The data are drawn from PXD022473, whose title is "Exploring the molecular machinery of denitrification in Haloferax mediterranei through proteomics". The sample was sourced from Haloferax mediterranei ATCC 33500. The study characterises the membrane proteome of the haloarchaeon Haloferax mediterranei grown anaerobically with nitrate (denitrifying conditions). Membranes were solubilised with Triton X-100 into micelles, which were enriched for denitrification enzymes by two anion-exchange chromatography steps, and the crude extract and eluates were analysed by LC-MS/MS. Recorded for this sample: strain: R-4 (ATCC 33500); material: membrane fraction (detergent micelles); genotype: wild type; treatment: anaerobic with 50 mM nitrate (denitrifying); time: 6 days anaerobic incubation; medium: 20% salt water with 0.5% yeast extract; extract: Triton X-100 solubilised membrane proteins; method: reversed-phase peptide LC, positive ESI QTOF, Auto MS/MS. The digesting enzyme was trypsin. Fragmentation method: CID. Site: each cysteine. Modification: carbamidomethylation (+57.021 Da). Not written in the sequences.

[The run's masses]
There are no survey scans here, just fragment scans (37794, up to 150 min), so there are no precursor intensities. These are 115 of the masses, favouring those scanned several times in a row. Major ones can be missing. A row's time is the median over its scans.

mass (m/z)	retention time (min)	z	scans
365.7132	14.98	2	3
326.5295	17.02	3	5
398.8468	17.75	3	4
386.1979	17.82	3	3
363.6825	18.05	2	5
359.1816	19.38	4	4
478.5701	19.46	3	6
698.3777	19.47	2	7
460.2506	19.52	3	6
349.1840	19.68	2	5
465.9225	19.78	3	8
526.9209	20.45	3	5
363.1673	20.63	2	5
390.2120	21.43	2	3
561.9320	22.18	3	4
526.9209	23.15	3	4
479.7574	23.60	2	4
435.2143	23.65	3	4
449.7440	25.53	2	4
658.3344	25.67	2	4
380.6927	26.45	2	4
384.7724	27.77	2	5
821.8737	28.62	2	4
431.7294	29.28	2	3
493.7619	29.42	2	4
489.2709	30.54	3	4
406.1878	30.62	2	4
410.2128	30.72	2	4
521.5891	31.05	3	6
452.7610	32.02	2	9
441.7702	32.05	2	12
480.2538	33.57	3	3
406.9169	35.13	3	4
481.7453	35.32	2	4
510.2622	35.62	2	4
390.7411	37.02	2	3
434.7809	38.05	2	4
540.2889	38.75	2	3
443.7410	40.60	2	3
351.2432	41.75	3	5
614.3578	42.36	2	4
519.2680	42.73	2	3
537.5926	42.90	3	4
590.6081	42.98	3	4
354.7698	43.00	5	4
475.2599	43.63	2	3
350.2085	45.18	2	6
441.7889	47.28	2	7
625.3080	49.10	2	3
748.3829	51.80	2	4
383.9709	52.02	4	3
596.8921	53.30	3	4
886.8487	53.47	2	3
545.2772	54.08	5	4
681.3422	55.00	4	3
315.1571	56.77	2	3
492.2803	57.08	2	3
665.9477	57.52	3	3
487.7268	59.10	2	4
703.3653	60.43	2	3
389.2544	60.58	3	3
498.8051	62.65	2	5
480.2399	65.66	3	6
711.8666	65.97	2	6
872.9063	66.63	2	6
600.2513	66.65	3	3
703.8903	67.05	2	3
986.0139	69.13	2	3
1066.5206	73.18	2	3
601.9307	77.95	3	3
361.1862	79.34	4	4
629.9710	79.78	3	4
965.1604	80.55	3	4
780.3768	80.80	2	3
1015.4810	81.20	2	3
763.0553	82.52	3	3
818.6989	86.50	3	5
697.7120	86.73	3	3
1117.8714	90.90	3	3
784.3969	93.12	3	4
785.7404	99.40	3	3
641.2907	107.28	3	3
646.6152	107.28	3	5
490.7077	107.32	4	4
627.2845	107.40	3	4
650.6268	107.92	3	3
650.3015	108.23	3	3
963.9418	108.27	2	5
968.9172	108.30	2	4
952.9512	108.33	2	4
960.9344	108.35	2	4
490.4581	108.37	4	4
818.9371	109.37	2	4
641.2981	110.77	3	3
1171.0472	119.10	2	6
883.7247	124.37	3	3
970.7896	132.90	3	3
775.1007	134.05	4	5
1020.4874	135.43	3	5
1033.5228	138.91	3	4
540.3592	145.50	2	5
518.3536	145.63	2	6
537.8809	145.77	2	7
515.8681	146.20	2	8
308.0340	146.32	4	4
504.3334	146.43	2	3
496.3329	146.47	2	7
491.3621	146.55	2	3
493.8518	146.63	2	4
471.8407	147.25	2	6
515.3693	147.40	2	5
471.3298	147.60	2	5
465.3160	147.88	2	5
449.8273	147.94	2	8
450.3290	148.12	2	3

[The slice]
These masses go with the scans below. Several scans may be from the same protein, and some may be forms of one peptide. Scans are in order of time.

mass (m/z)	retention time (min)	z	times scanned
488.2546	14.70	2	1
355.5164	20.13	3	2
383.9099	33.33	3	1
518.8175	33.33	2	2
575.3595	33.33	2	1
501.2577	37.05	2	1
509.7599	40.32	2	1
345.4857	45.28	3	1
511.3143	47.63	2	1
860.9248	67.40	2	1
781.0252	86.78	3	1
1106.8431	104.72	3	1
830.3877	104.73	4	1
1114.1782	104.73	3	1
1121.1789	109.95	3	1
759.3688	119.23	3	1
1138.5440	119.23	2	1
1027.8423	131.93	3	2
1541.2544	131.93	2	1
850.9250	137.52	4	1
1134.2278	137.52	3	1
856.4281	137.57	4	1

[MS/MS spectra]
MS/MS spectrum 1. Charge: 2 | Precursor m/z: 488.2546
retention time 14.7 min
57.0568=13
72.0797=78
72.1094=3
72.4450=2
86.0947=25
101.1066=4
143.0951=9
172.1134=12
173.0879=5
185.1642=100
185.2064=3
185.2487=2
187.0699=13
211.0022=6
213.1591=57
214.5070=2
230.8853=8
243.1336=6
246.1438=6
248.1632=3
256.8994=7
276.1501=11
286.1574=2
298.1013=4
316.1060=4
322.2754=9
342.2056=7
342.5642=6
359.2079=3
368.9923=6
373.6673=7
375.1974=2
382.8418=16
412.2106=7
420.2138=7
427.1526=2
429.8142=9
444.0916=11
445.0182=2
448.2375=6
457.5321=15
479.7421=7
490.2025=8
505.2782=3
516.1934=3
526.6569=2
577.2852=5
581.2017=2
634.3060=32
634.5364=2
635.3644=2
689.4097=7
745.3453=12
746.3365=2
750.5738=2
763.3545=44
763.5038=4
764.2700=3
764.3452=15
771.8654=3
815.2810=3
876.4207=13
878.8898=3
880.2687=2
Fragment matches: 72.08 (imm. V), 86.09 (imm. L/I), 101.11 (imm. K), 185.16 (a2), 187.07 (int(EG)), 213.16 (b2), 243.13 (int(LE)), 248.16 (y2), 342.21 (b3), 373.67 (y7-NH3++), 448.24 (y4), 479.74 (p-NH3++), 577.29 (y5), 634.31 (y6), 745.35 (y7-H2O), 763.35 (y7), 876.42 (y8)
Ranked matches: {"VLEGEEATK": "99%"}
Source protein: ABC-type iron(III) transport system,substrate-binding protein (sfuA, I3R5I9)

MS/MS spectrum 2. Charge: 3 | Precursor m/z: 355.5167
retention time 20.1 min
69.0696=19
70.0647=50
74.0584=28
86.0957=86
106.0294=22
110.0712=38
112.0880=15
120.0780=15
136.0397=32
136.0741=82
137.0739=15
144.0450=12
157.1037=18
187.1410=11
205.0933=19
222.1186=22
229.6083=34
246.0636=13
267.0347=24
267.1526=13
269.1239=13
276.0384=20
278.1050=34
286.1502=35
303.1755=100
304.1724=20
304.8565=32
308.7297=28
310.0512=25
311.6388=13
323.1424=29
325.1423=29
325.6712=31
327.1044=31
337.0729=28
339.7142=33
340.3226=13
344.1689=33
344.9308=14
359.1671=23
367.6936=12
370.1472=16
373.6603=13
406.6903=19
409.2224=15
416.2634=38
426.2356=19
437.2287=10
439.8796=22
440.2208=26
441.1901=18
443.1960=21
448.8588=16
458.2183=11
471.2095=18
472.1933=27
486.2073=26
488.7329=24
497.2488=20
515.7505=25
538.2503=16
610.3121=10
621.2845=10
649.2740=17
Fragment matches: 86.10 (imm. L/I), 110.07 (imm. H), 112.09 (imm. R-NH3), 136.07 (imm. Y), 286.15 (y2-NH3), 303.18 (y2), 323.14 (b3), 325.14 (b5++), 416.26 (y3), 440.22 (y6++), 486.21 (b4), 488.73 (y7-NH3++), 497.25 (y7++), 649.27 (b5)
Ranked matches: {"ANHYYIQR": "95%"}
Source protein: ABC-type iron(III) transport system,substrate-binding protein (sfuA, I3R5I9)

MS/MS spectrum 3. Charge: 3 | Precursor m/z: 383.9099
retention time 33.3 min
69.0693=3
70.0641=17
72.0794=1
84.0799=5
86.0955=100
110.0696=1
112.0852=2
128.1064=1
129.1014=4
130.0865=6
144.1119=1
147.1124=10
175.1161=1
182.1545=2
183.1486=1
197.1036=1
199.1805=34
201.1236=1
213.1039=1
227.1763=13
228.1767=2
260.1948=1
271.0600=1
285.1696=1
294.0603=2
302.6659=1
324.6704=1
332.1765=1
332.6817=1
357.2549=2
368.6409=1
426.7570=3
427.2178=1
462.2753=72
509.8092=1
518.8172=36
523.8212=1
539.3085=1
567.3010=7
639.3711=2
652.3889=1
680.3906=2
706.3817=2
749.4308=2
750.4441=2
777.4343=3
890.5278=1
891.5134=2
Fragment matches: 70.06 (imm. P), 84.08 (imm. K-NH3), 86.10 (imm. L/I), 129.10 (y1-H2O), 130.09 (y1-NH3), 147.11 (y1), 199.18 (a2), 227.18 (b2), 260.19 (y2), 285.17 (int(AGR)), 357.25 (y3), 426.76 (y8++), 462.28 (y9++), 518.82 (y10++), 639.37 (y6), 890.53 (b9)
Ranked matches: {"ILAGRPNAPLK": "99%"}
Source protein: ABC-type iron(III) transport system,substrate-binding protein (sfuA, I3R5I9)

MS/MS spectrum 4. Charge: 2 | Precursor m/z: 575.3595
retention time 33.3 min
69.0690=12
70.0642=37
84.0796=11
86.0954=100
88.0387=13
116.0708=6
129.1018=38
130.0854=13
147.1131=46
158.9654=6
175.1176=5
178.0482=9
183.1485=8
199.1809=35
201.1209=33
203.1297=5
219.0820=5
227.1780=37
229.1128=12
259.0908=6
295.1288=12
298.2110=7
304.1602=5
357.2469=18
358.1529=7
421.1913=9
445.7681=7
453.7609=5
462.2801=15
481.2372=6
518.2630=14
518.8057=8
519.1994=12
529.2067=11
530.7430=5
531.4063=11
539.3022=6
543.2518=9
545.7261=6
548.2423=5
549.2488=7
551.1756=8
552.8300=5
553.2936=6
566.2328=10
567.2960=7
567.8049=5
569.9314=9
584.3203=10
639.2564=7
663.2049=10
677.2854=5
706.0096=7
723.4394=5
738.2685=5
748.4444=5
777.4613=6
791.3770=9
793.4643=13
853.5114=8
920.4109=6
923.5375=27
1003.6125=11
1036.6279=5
The same neutral mass as scan 3, in a different charge state and at about the same time. Shared peaks include scan 3's b2, y1, y3 and y9++.
Fragment matches: 70.06 (imm. P), 84.08 (imm. K-NH3), 86.10 (imm. L/I), 129.10 (y1-H2O), 130.09 (y1-NH3), 147.11 (y1), 199.18 (a2), 227.18 (b2), 298.21 (b3), 357.25 (y3), 445.77 (b9++), 453.76 (y9-NH3++), 462.28 (y9++), 793.46 (b8), 923.54 (y9), 1003.61 (b10), 1036.63 (y10)
Ranked matches: {"ILAGRPNAPLK": "98%"}
Source protein: ABC-type iron(III) transport system,substrate-binding protein (sfuA, I3R5I9)

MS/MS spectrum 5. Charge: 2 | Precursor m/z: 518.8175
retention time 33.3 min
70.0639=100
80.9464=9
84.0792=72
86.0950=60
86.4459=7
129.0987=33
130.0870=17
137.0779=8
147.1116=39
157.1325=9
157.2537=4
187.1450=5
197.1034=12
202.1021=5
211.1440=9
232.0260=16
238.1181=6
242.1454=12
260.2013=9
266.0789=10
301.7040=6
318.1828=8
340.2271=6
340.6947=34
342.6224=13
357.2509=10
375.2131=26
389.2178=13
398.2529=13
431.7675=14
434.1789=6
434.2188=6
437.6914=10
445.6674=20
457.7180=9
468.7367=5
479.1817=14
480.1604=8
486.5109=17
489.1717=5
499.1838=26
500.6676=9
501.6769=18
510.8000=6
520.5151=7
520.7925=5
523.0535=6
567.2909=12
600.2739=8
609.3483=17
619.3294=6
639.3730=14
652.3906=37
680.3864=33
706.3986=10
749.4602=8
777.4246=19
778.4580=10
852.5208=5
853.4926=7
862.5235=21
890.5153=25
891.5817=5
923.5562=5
Against scan 4, the neutral mass is about 113.08 Da lighter. The peaks in common include that scan's y1, y3 and y9. Shifted by that mass, divided by the ion's charge: scan 4's b8 to 680.39 (b7 here), b9++ to 389.22 (b8++ here), b10 to 890.52 (b9 here).
Fragment matches: 70.06 (imm. P), 86.10 (imm. L/I), 130.09 (y1-NH3), 147.11 (y1), 157.13 (a2), 211.14 (int(PL)), 242.15 (b3), 260.20 (y2), 340.23 (y3-NH3), 340.69 (b7++), 357.25 (y3), 389.22 (b8++), 398.25 (b4), 609.35 (b6), 639.37 (y6), 652.39 (a7), 680.39 (b7), 777.42 (b8), 778.46 (y7-NH3), 852.52 (y8), 862.52 (a9), 890.52 (b9), 923.56 (y9)
Ranked matches: {"LAGRPNAPLK": "99%"}
Source protein: ABC-type iron(III) transport system,substrate-binding protein (sfuA, I3R5I9)

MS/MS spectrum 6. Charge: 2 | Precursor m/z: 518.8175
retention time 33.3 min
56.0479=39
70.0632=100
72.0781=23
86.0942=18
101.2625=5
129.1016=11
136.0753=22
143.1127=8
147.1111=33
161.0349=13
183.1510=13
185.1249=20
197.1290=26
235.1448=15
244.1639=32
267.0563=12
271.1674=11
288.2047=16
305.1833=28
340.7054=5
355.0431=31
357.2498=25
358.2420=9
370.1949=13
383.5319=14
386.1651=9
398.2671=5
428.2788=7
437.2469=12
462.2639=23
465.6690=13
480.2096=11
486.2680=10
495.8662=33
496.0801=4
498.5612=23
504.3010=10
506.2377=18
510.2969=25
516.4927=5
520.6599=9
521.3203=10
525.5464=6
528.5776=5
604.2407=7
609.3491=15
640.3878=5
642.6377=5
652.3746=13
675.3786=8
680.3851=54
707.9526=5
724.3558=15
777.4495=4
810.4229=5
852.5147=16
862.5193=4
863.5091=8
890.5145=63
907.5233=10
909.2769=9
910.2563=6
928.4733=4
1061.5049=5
The same precursor as scan 5 and at about the same time. Shared peaks include that scan's b6, b7, b9, y1, y3 and y8.
Fragment matches: 70.06 (imm. P), 86.09 (imm. L/I), 129.10 (y1-H2O), 147.11 (y1), 185.12 (b2), 357.25 (y3), 428.28 (y4), 437.25 (b9-NH3++), 510.30 (p-NH3++), 609.35 (b6), 680.39 (b7), 777.45 (b8), 852.51 (y8), 890.51 (b9)
Ranked matches: {"LAGRPNAPLK": "95%"}
Source protein: ABC-type iron(III) transport system,substrate-binding protein (sfuA, I3R5I9)

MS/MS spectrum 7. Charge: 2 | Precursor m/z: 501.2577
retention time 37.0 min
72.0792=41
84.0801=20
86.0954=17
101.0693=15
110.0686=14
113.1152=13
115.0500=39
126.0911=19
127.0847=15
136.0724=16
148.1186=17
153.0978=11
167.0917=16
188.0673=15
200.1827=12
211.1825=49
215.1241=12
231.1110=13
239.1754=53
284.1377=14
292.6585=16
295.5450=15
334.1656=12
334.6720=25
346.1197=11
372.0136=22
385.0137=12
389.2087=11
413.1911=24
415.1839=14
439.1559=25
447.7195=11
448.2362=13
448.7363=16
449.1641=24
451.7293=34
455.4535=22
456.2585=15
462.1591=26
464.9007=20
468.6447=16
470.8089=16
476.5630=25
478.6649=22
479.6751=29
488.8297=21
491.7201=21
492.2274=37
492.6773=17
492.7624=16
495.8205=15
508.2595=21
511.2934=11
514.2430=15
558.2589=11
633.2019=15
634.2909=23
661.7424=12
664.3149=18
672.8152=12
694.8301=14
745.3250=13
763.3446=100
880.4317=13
Fragment matches: no assignments
Ranked matches: no reliable match

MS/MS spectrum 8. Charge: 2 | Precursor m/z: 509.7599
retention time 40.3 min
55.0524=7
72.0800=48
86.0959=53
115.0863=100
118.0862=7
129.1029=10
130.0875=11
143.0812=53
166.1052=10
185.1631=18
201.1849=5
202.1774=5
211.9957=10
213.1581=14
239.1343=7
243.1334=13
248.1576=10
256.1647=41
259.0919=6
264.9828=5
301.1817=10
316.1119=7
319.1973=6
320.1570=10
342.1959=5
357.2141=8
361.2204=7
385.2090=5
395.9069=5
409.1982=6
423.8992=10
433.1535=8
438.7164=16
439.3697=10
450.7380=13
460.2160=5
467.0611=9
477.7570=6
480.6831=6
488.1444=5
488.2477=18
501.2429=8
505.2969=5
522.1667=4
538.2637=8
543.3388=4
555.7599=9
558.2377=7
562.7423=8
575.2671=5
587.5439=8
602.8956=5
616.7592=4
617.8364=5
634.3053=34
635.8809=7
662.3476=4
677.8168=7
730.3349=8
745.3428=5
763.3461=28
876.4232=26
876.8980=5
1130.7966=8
Compared with scan 1, this peptide measures about 43.01 Da heavier. The peaks in common include that scan's y2, y6, y7 and y8. Shifted by that mass: that scan's b2 to 256.16, b3 to 385.21.
Fragment matches: 72.08 (imm. V), 86.10 (imm. L/I), 115.09 (a1), 129.10 (y1-H2O), 130.09 (y1-NH3), 143.08 (b1), 243.13 (int(LE)), 248.16 (y2), 256.16 (b2), 259.09 (int(EE)), 301.18 (y3-H2O), 316.11 (int(EGE)), 319.20 (y3), 357.21 (a3), 385.21 (b3), 438.72 (y8++), 501.24 (p-NH3++), 634.31 (y6), 745.34 (y7-H2O), 763.35 (y7), 876.42 (y8)
Ranked matches: {"(+43.01)-VLEGEEATK": "85%", "something unlisted": "15%"}
Source protein: ABC-type iron(III) transport system,substrate-binding protein (sfuA, I3R5I9)

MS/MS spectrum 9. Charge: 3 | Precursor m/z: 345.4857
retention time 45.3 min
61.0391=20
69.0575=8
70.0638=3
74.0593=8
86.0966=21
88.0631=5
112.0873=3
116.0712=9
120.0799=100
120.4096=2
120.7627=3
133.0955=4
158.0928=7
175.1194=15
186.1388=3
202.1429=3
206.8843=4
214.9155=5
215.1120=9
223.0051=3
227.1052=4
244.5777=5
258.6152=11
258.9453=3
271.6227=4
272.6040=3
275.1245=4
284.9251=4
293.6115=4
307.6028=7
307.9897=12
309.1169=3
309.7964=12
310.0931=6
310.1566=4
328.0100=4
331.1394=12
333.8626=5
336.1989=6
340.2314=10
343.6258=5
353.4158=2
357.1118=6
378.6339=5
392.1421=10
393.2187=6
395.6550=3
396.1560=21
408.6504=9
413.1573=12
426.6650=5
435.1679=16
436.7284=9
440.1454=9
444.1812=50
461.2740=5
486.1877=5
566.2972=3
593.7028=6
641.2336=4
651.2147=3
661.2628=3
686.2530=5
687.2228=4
Fragment matches: 70.06 (imm. P), 74.06 (imm. T), 88.06 (y1++), 120.08 (imm. F), 158.09 (y1-NH3), 175.12 (y1), 331.14 (y5++), 393.22 (y3), 395.66 (y6++), 435.17 (y7-H2O++), 444.18 (y7++), 661.26 (y5)
Ranked matches: {"FPETEAFR with a potassium ion in place of a proton (+37.956 Da) (unlocalised)": "90%"}
Source protein: ABC-type iron(III) transport system,substrate-binding protein (sfuA, I3R5I9)

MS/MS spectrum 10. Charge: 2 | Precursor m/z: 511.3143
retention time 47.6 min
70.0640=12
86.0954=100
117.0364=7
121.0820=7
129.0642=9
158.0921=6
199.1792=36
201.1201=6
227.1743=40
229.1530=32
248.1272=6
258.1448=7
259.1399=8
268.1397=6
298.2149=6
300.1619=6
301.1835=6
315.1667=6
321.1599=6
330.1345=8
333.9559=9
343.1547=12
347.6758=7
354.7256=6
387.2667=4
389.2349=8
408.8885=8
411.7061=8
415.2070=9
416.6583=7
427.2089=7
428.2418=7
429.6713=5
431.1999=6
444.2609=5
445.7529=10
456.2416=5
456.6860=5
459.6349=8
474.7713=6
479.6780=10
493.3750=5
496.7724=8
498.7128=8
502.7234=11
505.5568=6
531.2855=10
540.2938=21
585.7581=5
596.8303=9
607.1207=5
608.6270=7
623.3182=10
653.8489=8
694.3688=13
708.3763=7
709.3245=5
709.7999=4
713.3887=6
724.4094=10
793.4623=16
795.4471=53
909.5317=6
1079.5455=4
Fragment matches: no assignments
Ranked matches: unidentified

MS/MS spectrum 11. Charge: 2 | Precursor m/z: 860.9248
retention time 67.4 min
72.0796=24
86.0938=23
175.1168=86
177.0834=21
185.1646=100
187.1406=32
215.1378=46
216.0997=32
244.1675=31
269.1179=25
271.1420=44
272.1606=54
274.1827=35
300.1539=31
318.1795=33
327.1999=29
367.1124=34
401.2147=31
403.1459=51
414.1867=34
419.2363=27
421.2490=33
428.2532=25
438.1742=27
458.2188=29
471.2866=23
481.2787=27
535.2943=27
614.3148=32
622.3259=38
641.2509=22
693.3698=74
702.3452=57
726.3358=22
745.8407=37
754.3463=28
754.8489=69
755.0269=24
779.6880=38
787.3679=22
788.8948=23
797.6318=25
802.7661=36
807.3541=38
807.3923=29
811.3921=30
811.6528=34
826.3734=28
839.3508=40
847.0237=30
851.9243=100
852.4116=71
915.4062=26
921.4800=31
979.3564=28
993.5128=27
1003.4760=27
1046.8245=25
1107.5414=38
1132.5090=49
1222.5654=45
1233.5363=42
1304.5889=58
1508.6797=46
Fragment matches: 72.08 (imm. V), 86.09 (imm. L/I), 175.12 (y1), 185.16 (a2), 272.16 (int(LAS)), 274.18 (y2), 300.15 (int(ADL)), 327.20 (b3), 403.15 (int(TADD)), 421.25 (y3), 428.25 (b4), 481.28 (b5-H2O), 535.29 (y4), 614.31 (b6), 622.33 (y5), 693.37 (y6), 745.84 (y14-H2O++), 754.85 (y14++), 811.39 (y15++), 851.92 (p-H2O++), 852.41 (p-NH3++), 915.41 (b9), 921.48 (y8), 1107.54 (y10), 1222.57 (y11), 1508.68 (y14)
Ranked matches: {"VLNTADDADLASNFVR": "99%"}
Source protein: ABC-type iron(III) transport system,substrate-binding protein (sfuA, I3R5I9)

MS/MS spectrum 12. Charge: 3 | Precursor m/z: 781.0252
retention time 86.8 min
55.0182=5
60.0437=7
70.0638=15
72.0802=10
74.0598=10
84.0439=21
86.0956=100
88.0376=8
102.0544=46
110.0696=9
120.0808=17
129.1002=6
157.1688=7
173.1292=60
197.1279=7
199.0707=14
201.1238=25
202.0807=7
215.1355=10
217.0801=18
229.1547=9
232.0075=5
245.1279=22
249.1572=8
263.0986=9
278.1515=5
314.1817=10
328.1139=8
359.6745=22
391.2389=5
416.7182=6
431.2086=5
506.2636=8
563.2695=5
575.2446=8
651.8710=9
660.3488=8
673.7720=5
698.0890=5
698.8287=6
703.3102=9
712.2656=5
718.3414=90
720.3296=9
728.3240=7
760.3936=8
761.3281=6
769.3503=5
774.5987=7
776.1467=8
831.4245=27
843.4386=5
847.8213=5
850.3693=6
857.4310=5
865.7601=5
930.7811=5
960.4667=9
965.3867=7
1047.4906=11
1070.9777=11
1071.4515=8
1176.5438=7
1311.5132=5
Fragment matches: 60.04 (imm. S), 70.06 (imm. P), 72.08 (imm. V), 74.06 (y1++), 84.04 (imm. E-H2O), 86.10 (imm. L/I), 88.04 (imm. D), 102.05 (imm. E), 120.08 (imm. F), 129.10 (y1-H2O), 173.13 (a2), 197.13 (int(VP)), 199.07 (int(TD-H2O)), 201.12 (b2), 217.08 (int(TD)), 245.13 (int(PF)), 278.15 (y2), 328.11 (int(PDD)), 359.67 (y6++), 391.24 (y3), 506.26 (y4), 575.24 (int(PFNTD)), 718.34 (y6), 831.42 (y7), 960.47 (y8), 1047.49 (y9), 1070.98 (y18++), 1176.54 (y10)
Ranked matches: {"TVPFNTDQFDESEIPDDIMK": "99%"}
Source protein: ABC-type iron(III) transport system,substrate-binding protein (sfuA, I3R5I9)

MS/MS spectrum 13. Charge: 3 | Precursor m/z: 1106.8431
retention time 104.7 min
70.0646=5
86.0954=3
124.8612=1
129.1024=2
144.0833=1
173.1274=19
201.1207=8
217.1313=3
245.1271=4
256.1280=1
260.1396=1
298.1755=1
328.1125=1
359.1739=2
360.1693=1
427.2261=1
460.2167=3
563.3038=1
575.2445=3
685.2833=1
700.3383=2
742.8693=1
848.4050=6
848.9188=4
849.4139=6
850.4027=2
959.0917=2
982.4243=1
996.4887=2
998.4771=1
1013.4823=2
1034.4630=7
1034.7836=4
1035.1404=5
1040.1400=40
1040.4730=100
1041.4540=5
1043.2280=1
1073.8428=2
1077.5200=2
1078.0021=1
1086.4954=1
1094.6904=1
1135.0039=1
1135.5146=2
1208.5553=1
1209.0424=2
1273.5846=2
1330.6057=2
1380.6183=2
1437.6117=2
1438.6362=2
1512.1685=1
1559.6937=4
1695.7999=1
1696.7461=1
Against scan 12, the neutral mass is about 977.45 Da heavier. The peaks in common include that scan's b2. Moved by the same mass, divided by the ion's charge: scan 12's y6 to 1695.80 (y14 here), y6++ to 848.41 (y14++ here), y18++ to 1559.69 (y26++ here).
Fragment matches: 70.06 (imm. P), 86.10 (imm. L/I), 173.13 (a2), 201.12 (b2), 298.18 (b3), 328.11 (int(PDD)), 427.23 (b4-H2O), 460.22 (int(PFNT)), 575.24 (int(PFNTD)), 848.41 (y14++), 849.41 (y7), 996.49 (y8), 1040.14 (y26+++), 1040.47 (y26+++ 13C), 1077.52 (y18++), 1135.00 (y19++), 1135.51 (y19++ 13C), 1208.56 (y20++), 1380.62 (y23++), 1559.69 (y26++), 1695.80 (y14)
Ranked matches: {"TVPFNTDQFDESEIPDDIMKFPETEAFR": "90%"}
Source protein: ABC-type iron(III) transport system,substrate-binding protein (sfuA, I3R5I9)

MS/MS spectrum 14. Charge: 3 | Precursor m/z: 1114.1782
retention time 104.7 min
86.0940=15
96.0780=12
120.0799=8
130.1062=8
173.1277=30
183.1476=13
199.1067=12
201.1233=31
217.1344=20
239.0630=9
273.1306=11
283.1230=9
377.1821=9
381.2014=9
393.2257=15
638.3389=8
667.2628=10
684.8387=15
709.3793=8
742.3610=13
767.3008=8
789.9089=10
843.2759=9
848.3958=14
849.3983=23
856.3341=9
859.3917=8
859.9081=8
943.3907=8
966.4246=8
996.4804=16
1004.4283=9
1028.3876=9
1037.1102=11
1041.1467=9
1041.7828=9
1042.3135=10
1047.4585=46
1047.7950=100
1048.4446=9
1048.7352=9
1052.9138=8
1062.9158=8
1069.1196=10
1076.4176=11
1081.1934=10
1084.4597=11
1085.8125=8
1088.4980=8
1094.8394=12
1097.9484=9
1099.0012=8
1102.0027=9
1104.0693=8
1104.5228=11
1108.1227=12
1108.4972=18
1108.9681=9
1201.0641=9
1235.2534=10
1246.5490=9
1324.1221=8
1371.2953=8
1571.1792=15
Fragment matches: 86.09 (imm. L/I), 120.08 (imm. F), 173.13 (a2), 201.12 (b2), 393.23 (y3), 742.36 (y12++), 848.40 (y14++), 849.40 (y7), 996.48 (y8), 1047.46 (y26+++), 1047.80 (y26+++ 13C), 1088.50 (y18++), 1108.50 (p-NH3+++), 1246.55 (b21++)
Ranked matches: {"TVPFNTDQFDESEIPDDIMKFPETEAFR + a sodium ion in place of a proton (+21.982 Da) (site open)": "40%", "something unlisted": "60%"}
Source protein: ABC-type iron(III) transport system,substrate-binding protein (sfuA, I3R5I9), if the peptide is right

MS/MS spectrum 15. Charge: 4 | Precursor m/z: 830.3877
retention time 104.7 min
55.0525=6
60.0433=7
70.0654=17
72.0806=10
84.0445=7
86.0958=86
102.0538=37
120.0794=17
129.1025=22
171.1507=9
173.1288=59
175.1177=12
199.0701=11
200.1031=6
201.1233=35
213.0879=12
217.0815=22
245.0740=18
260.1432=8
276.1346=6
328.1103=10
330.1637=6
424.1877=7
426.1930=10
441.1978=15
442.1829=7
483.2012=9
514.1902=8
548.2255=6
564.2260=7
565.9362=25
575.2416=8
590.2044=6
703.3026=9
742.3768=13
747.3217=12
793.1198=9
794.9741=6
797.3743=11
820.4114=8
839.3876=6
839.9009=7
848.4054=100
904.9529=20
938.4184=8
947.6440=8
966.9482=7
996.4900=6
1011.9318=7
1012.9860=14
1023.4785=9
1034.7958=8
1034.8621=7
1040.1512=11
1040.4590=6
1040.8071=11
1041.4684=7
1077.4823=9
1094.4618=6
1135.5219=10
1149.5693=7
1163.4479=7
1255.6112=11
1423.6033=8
The same neutral mass as scan 13, at another charge and at about the same time. Recurring here: scan 13's b2, y8, y14++ and y26+++.
Fragment matches: 60.04 (imm. S), 70.07 (imm. P), 72.08 (imm. V), 84.04 (imm. E-H2O), 86.10 (imm. L/I), 102.05 (imm. E), 120.08 (imm. F), 173.13 (a2), 175.12 (y1), 199.07 (int(TD-H2O)), 201.12 (b2), 213.09 (int(PD)), 217.08 (int(TD)), 260.14 (int(MK)), 276.13 (int(QF)), 330.16 (int(SEI)), 441.20 (int(IPDD)), 565.94 (y14+++), 703.30 (int(PFNTDQ)), 742.38 (y12++), 839.39 (y14-H2O++), 839.90 (y14-NH3++), 848.41 (y14++), 904.95 (y15++), 996.49 (y8), 1012.99 (y17++), 1040.15 (y26+++), 1255.61 (y10)
Ranked matches: {"TVPFNTDQFDESEIPDDIMKFPETEAFR": "90%"}
Source protein: ABC-type iron(III) transport system,substrate-binding protein (sfuA, I3R5I9)

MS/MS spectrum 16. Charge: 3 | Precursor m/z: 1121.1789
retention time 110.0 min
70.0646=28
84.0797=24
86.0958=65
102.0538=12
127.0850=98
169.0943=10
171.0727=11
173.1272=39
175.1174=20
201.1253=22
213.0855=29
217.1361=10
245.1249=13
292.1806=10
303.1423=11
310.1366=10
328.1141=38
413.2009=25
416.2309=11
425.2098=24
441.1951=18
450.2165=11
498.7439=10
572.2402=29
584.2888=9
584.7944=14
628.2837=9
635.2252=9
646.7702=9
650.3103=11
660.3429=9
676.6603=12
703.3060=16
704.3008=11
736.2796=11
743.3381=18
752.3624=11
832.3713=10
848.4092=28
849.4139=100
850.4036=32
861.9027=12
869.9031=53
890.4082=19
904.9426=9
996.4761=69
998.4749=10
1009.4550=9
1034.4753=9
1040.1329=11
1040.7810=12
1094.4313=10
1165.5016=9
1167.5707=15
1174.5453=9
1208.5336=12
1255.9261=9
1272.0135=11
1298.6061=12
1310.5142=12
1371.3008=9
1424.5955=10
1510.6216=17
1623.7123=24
Fragment matches: 70.06 (imm. P), 86.10 (imm. L/I), 102.05 (imm. E), 173.13 (a2), 175.12 (y1), 201.13 (b2), 213.09 (int(PD)), 245.12 (int(PF)), 328.11 (int(PDD)), 416.23 (int(IMK(+43.01))), 425.21 (y7++), 441.20 (int(IPDD)), 450.22 (int(MK(+43.01)F)), 498.74 (y8++), 584.29 (y9++), 660.34 (b6), 703.31 (int(PFNTDQ)), 743.34 (int(PDDIMK(+43.01))), 752.36 (y6), 832.37 (y7-NH3), 849.41 (y7), 869.90 (y14++), 996.48 (y8), 1034.48 (y17++), 1165.50 (b10), 1167.57 (y9), 1174.55 (b20-H2O++), 1298.61 (y10), 1510.62 (b13), 1623.71 (b14)
Ranked matches: {"TVPFNTDQFDESEIPDDIMK(+43.01)FPETEAFR": "40%", "something unlisted": "60%"}
Source protein: ABC-type iron(III) transport system,substrate-binding protein (sfuA, I3R5I9), if the peptide is right

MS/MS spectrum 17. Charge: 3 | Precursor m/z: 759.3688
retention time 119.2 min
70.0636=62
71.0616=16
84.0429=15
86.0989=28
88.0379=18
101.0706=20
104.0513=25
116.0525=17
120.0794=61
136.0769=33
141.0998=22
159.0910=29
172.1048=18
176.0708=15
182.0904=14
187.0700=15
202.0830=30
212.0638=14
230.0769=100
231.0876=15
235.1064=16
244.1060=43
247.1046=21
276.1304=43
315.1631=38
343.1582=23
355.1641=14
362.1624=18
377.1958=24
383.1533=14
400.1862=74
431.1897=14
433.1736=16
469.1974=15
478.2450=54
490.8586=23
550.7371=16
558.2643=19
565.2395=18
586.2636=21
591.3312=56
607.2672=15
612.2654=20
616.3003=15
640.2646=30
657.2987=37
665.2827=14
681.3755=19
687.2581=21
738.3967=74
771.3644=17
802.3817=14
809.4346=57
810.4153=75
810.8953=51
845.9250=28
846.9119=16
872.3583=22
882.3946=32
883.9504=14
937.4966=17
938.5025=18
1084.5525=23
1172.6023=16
Fragment matches: 70.06 (imm. P), 86.10 (imm. L/I), 88.04 (a1), 101.07 (imm. Q), 104.05 (imm. M), 120.08 (imm. F), 136.08 (imm. Y), 159.09 (imm. W), 202.08 (a2), 212.06 (b2-H2O), 230.08 (b2), 235.11 (int(SF)), 244.11 (int(GW)), 315.16 (a3), 343.16 (b3), 377.20 (y3), 383.15 (b4-NH3), 400.19 (b4), 478.25 (y4), 558.26 (a5), 586.26 (b5), 591.33 (y5), 640.26 (b6-NH3), 657.30 (b6), 738.40 (y6), 809.43 (y7), 845.93 (y15++), 937.50 (y8), 938.50 (y8 13C), 1084.55 (y9)
Ranked matches: {"DNIGWAPTYSSFQAFITAMR": "99%"}
Source protein: ABC-type iron(III) transport system,substrate-binding protein (sfuA, I3R5I9)

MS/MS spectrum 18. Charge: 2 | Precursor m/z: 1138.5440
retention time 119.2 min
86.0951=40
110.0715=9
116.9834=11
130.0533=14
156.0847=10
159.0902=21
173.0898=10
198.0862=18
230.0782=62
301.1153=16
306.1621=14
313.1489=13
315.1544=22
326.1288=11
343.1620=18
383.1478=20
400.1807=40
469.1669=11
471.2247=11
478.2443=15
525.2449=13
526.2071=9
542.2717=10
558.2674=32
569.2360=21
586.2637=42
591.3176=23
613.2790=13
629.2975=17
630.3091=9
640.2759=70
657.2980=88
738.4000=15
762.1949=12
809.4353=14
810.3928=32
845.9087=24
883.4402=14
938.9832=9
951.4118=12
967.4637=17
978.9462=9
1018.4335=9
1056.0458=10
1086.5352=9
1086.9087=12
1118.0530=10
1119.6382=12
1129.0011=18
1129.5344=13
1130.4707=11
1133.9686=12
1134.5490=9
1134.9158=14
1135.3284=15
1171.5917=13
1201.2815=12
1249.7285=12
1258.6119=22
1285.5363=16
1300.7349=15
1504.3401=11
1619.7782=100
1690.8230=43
Same neutral mass as scan 17, in a different charge state and at about the same time. The peaks in common include that scan's b4, b5, b6, y4, y5, y6, y7 and y15++.
Fragment matches: 86.10 (imm. L/I), 159.09 (imm. W), 173.09 (int(TA)), 230.08 (b2), 306.16 (y2), 326.13 (b3-NH3), 343.16 (b3), 400.18 (b4), 478.24 (y4), 558.27 (a5), 569.24 (b5-NH3), 586.26 (b5), 591.32 (y5), 640.28 (b6-NH3), 657.30 (b6), 738.40 (y6), 809.44 (y7), 810.39 (y14++), 845.91 (y15++), 967.46 (y17++), 1129.53 (p-H2O++), 1171.59 (y10), 1258.61 (y11), 1619.78 (y14), 1690.82 (y15)
Ranked matches: {"DNIGWAPTYSSFQAFITAMR": "99%"}
Source protein: ABC-type iron(III) transport system,substrate-binding protein (sfuA, I3R5I9)

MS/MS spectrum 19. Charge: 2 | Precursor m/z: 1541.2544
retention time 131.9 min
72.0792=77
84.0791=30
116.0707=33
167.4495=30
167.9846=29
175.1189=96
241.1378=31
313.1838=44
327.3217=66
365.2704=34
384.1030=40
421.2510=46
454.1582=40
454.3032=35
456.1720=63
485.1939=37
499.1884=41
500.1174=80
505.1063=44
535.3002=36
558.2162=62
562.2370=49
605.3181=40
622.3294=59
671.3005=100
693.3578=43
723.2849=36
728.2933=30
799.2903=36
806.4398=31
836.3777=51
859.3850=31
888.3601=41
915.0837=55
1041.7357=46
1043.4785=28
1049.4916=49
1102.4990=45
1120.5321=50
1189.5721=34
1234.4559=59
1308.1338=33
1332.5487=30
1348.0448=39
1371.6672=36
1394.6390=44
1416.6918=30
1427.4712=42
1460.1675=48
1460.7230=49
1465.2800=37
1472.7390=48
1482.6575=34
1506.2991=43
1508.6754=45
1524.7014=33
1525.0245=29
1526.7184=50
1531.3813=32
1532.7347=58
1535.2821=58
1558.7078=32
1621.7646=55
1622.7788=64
Relative to scan 11, this peptide measures about 1360.66 Da heavier. The peaks in common include that scan's y1, y3, y4, y5, y6 and y14.
Fragment matches: 72.08 (imm. V), 175.12 (y1), 313.18 (int(AGAL)), 421.25 (y3), 535.30 (y4), 558.22 (b7-H2O), 622.33 (y5), 671.30 (b8-H2O), 693.36 (y6), 806.44 (y7), 836.38 (b9), 1049.49 (b11), 1102.50 (b12-H2O), 1120.53 (b12), 1394.64 (y13), 1460.72 (b16), 1508.68 (y14), 1532.73 (p-NH3++), 1621.76 (y15), 1622.78 (y15 13C)
Ranked matches: {"TSGDAGSIFNVAGALVLNTADDADLASNFVR": "90%"}
Source protein: ABC-type iron(III) transport system,substrate-binding protein (sfuA, I3R5I9)

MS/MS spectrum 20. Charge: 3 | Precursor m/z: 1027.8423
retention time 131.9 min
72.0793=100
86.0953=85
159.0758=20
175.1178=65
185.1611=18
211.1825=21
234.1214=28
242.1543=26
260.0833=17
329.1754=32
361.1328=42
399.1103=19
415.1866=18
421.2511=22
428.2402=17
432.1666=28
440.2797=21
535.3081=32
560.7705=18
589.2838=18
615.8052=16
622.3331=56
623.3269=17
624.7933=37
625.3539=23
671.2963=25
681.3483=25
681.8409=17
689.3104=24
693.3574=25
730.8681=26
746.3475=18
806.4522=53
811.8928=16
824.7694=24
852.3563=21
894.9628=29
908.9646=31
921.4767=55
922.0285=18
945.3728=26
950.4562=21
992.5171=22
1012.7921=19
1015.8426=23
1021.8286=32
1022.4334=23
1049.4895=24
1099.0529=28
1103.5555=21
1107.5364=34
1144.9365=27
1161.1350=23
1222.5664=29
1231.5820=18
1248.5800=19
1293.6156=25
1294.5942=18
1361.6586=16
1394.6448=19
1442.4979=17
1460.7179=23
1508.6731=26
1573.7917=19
The same neutral mass as scan 19, at another charge and at about the same time. Recurring here: scan 19's y1, y3, y4, y5, y6, y7, y13 and y14.
Fragment matches: 72.08 (imm. V), 86.10 (imm. L/I), 159.08 (int(AS)), 175.12 (y1), 361.13 (b4), 421.25 (y3), 432.17 (b5), 535.31 (y4), 622.33 (y5), 671.30 (b8-H2O), 689.31 (b8), 693.36 (y6), 746.35 (y14-NH3++), 806.45 (y7), 908.96 (y17-NH3++), 921.48 (y8), 992.52 (y9), 1021.83 (p-H2O+++), 1049.49 (b11), 1107.54 (y10), 1222.57 (y11), 1231.58 (b14-NH3), 1248.58 (b14), 1293.62 (y12), 1361.66 (b15), 1394.64 (y13), 1460.72 (b16), 1508.67 (y14), 1573.79 (b17)
Ranked matches: {"TSGDAGSIFNVAGALVLNTADDADLASNFVR": "99%"}
Source protein: ABC-type iron(III) transport system,substrate-binding protein (sfuA, I3R5I9)

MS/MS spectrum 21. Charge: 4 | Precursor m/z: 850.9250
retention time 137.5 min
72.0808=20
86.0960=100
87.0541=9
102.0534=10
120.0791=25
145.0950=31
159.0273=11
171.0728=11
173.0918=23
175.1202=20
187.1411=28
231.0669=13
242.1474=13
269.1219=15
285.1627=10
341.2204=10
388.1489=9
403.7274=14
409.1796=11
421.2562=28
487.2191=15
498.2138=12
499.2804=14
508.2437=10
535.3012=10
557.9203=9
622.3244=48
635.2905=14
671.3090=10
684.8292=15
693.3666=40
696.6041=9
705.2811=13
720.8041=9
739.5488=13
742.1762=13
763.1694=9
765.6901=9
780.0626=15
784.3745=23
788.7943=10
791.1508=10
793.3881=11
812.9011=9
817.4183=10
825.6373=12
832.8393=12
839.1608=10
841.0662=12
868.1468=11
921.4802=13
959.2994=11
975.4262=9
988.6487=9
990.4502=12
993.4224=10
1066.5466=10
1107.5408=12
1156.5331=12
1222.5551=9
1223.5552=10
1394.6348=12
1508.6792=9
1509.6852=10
Relative to scan 20, the neutral mass is about 319.17 Da heavier. Shared peaks include scan 20's y4, y5, y6, y8, y10, y11, y13 and y14.
Fragment matches: 72.08 (imm. V), 86.10 (imm. L/I), 87.05 (imm. N), 120.08 (imm. F), 145.10 (a2), 173.09 (b2), 175.12 (y1), 242.15 (int(GAL)), 341.22 (int(GALV)), 403.73 (y7++), 421.26 (y3), 508.24 (b5), 535.30 (y4), 622.32 (y5), 693.37 (y6), 921.48 (y8), 990.45 (b11-H2O), 1066.55 (y21++), 1107.54 (y10), 1222.56 (y11), 1223.56 (y11 13C), 1394.63 (y13), 1508.68 (y14), 1509.69 (y14 13C)
Ranked matches: {"TAFTSGDAGSIFNVAGALVLNTADDADLASNFVR": "90%"}
Source protein: ABC-type iron(III) transport system,substrate-binding protein (sfuA, I3R5I9)

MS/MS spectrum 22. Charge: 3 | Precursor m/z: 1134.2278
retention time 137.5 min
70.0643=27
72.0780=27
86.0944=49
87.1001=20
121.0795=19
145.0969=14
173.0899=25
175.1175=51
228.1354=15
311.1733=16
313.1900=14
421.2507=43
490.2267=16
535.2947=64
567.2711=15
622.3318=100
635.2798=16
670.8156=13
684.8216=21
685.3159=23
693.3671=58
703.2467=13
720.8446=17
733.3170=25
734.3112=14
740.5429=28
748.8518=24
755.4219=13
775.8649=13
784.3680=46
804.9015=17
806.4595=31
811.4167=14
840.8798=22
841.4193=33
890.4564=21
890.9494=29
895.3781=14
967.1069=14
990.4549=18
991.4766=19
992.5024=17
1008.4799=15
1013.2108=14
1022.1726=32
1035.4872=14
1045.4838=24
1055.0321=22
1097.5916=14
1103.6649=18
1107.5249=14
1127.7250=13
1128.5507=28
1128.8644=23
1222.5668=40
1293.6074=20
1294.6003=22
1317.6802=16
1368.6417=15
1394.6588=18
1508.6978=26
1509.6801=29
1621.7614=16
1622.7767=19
The same neutral mass as scan 21, at another charge and at about the same time. Shared peaks include scan 21's y3, y4, y5, y6, y10, y11, y13 and y14.
Fragment matches: 72.08 (imm. V), 86.09 (imm. L/I), 145.10 (a2), 173.09 (b2), 175.12 (y1), 228.14 (int(LN)), 421.25 (y3), 490.23 (b5-H2O), 535.29 (y4), 622.33 (y5), 693.37 (y6), 733.32 (b8-H2O), 806.46 (y7), 895.38 (b10), 990.45 (b11-H2O), 992.50 (y9), 1008.48 (b11), 1107.52 (y10), 1128.55 (p-NH3+++), 1222.57 (y11), 1293.61 (y12), 1294.60 (y12 13C), 1368.64 (b14), 1394.66 (y13), 1508.70 (y14), 1621.76 (y15), 1622.78 (y15 13C)
Ranked matches: {"TAFTSGDAGSIFNVAGALVLNTADDADLASNFVR": "99%"}
Source protein: ABC-type iron(III) transport system,substrate-binding protein (sfuA, I3R5I9)

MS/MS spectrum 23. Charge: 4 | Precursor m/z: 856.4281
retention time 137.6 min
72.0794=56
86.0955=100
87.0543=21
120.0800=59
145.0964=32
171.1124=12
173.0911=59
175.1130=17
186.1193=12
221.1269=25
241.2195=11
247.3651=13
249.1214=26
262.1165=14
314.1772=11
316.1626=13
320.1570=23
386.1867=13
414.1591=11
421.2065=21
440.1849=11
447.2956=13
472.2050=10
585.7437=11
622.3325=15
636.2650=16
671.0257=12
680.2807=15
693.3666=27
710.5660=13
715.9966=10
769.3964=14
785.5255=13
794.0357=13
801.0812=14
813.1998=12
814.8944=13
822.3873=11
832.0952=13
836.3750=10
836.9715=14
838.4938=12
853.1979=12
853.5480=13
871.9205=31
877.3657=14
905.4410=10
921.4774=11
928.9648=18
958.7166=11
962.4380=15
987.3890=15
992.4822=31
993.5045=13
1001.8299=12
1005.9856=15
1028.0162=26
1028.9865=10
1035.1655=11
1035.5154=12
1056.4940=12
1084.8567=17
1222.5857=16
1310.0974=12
Fragment matches: 72.08 (imm. V), 86.10 (imm. L/I), 87.05 (imm. N), 120.08 (imm. F), 145.10 (a2), 171.11 (int(VA)), 173.09 (b2), 221.13 (int(FT-CO)), 249.12 (int(FT)), 262.12 (int(FN)), 320.16 (b3), 421.21 (b4), 622.33 (y5), 680.28 (b7), 693.37 (y6), 822.39 (y15++), 871.92 (y16++), 877.37 (b10-H2O), 921.48 (y8), 992.48 (y19++), 1028.02 (y20++)
Ranked matches: {"TAFTSGDAGSIFNVAGALVLNTADDADLASNFVR + a sodium ion in place of a proton (+21.982 Da) (site open)": "40%", "something unlisted": "60%"}
Source protein: ABC-type iron(III) transport system,substrate-binding protein (sfuA, I3R5I9), if the peptide is right

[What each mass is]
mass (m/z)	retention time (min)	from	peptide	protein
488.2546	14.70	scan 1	VLEGEEATK	sfuA
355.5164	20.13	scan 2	ANHYYIQR	sfuA
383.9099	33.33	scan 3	ILAGRPNAPLK	sfuA
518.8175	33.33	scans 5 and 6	LAGRPNAPLK	sfuA
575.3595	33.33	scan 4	ILAGRPNAPLK	sfuA
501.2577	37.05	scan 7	unknown	-
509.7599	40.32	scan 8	(+43.01)-VLEGEEATK	sfuA
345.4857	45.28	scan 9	FPETEAFR with a potassium ion in place of a proton (+37.956 Da) (unlocalised)	sfuA
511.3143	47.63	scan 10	unknown	-
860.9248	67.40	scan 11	VLNTADDADLASNFVR	sfuA
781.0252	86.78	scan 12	TVPFNTDQFDESEIPDDIMK	sfuA
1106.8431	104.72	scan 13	TVPFNTDQFDESEIPDDIMKFPETEAFR	sfuA
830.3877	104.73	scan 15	TVPFNTDQFDESEIPDDIMKFPETEAFR	sfuA
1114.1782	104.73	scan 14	TVPFNTDQFDESEIPDDIMKFPETEAFR plus a sodium ion in place of a proton (+21.982 Da), site not determined (only a guess)	sfuA, if the peptide is right
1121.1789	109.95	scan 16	TVPFNTDQFDESEIPDDIMK(+43.01)FPETEAFR (only a guess)	sfuA, if the peptide is right
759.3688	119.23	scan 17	DNIGWAPTYSSFQAFITAMR	sfuA
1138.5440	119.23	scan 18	DNIGWAPTYSSFQAFITAMR	sfuA
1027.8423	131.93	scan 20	TSGDAGSIFNVAGALVLNTADDADLASNFVR	sfuA
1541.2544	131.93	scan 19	TSGDAGSIFNVAGALVLNTADDADLASNFVR	sfuA
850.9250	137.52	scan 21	TAFTSGDAGSIFNVAGALVLNTADDADLASNFVR	sfuA
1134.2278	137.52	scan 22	TAFTSGDAGSIFNVAGALVLNTADDADLASNFVR	sfuA
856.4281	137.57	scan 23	TAFTSGDAGSIFNVAGALVLNTADDADLASNFVR with a sodium ion in place of a proton (+21.982 Da); the site is not settled (only a guess)	sfuA, if the peptide is right

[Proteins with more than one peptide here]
- Scans 1, 2, 3, 4, 5, 6, 8, 9, 11, 12, 13, 15, 17, 18, 19, 20, 21 and 22: 11 peptides of ABC-type iron(III) transport system,substrate-binding protein (sfuA, I3R5I9). These scans cover residues 182-238 and 272-324 of its 387 residues. Scans 14, 16 and 23 may belong here too.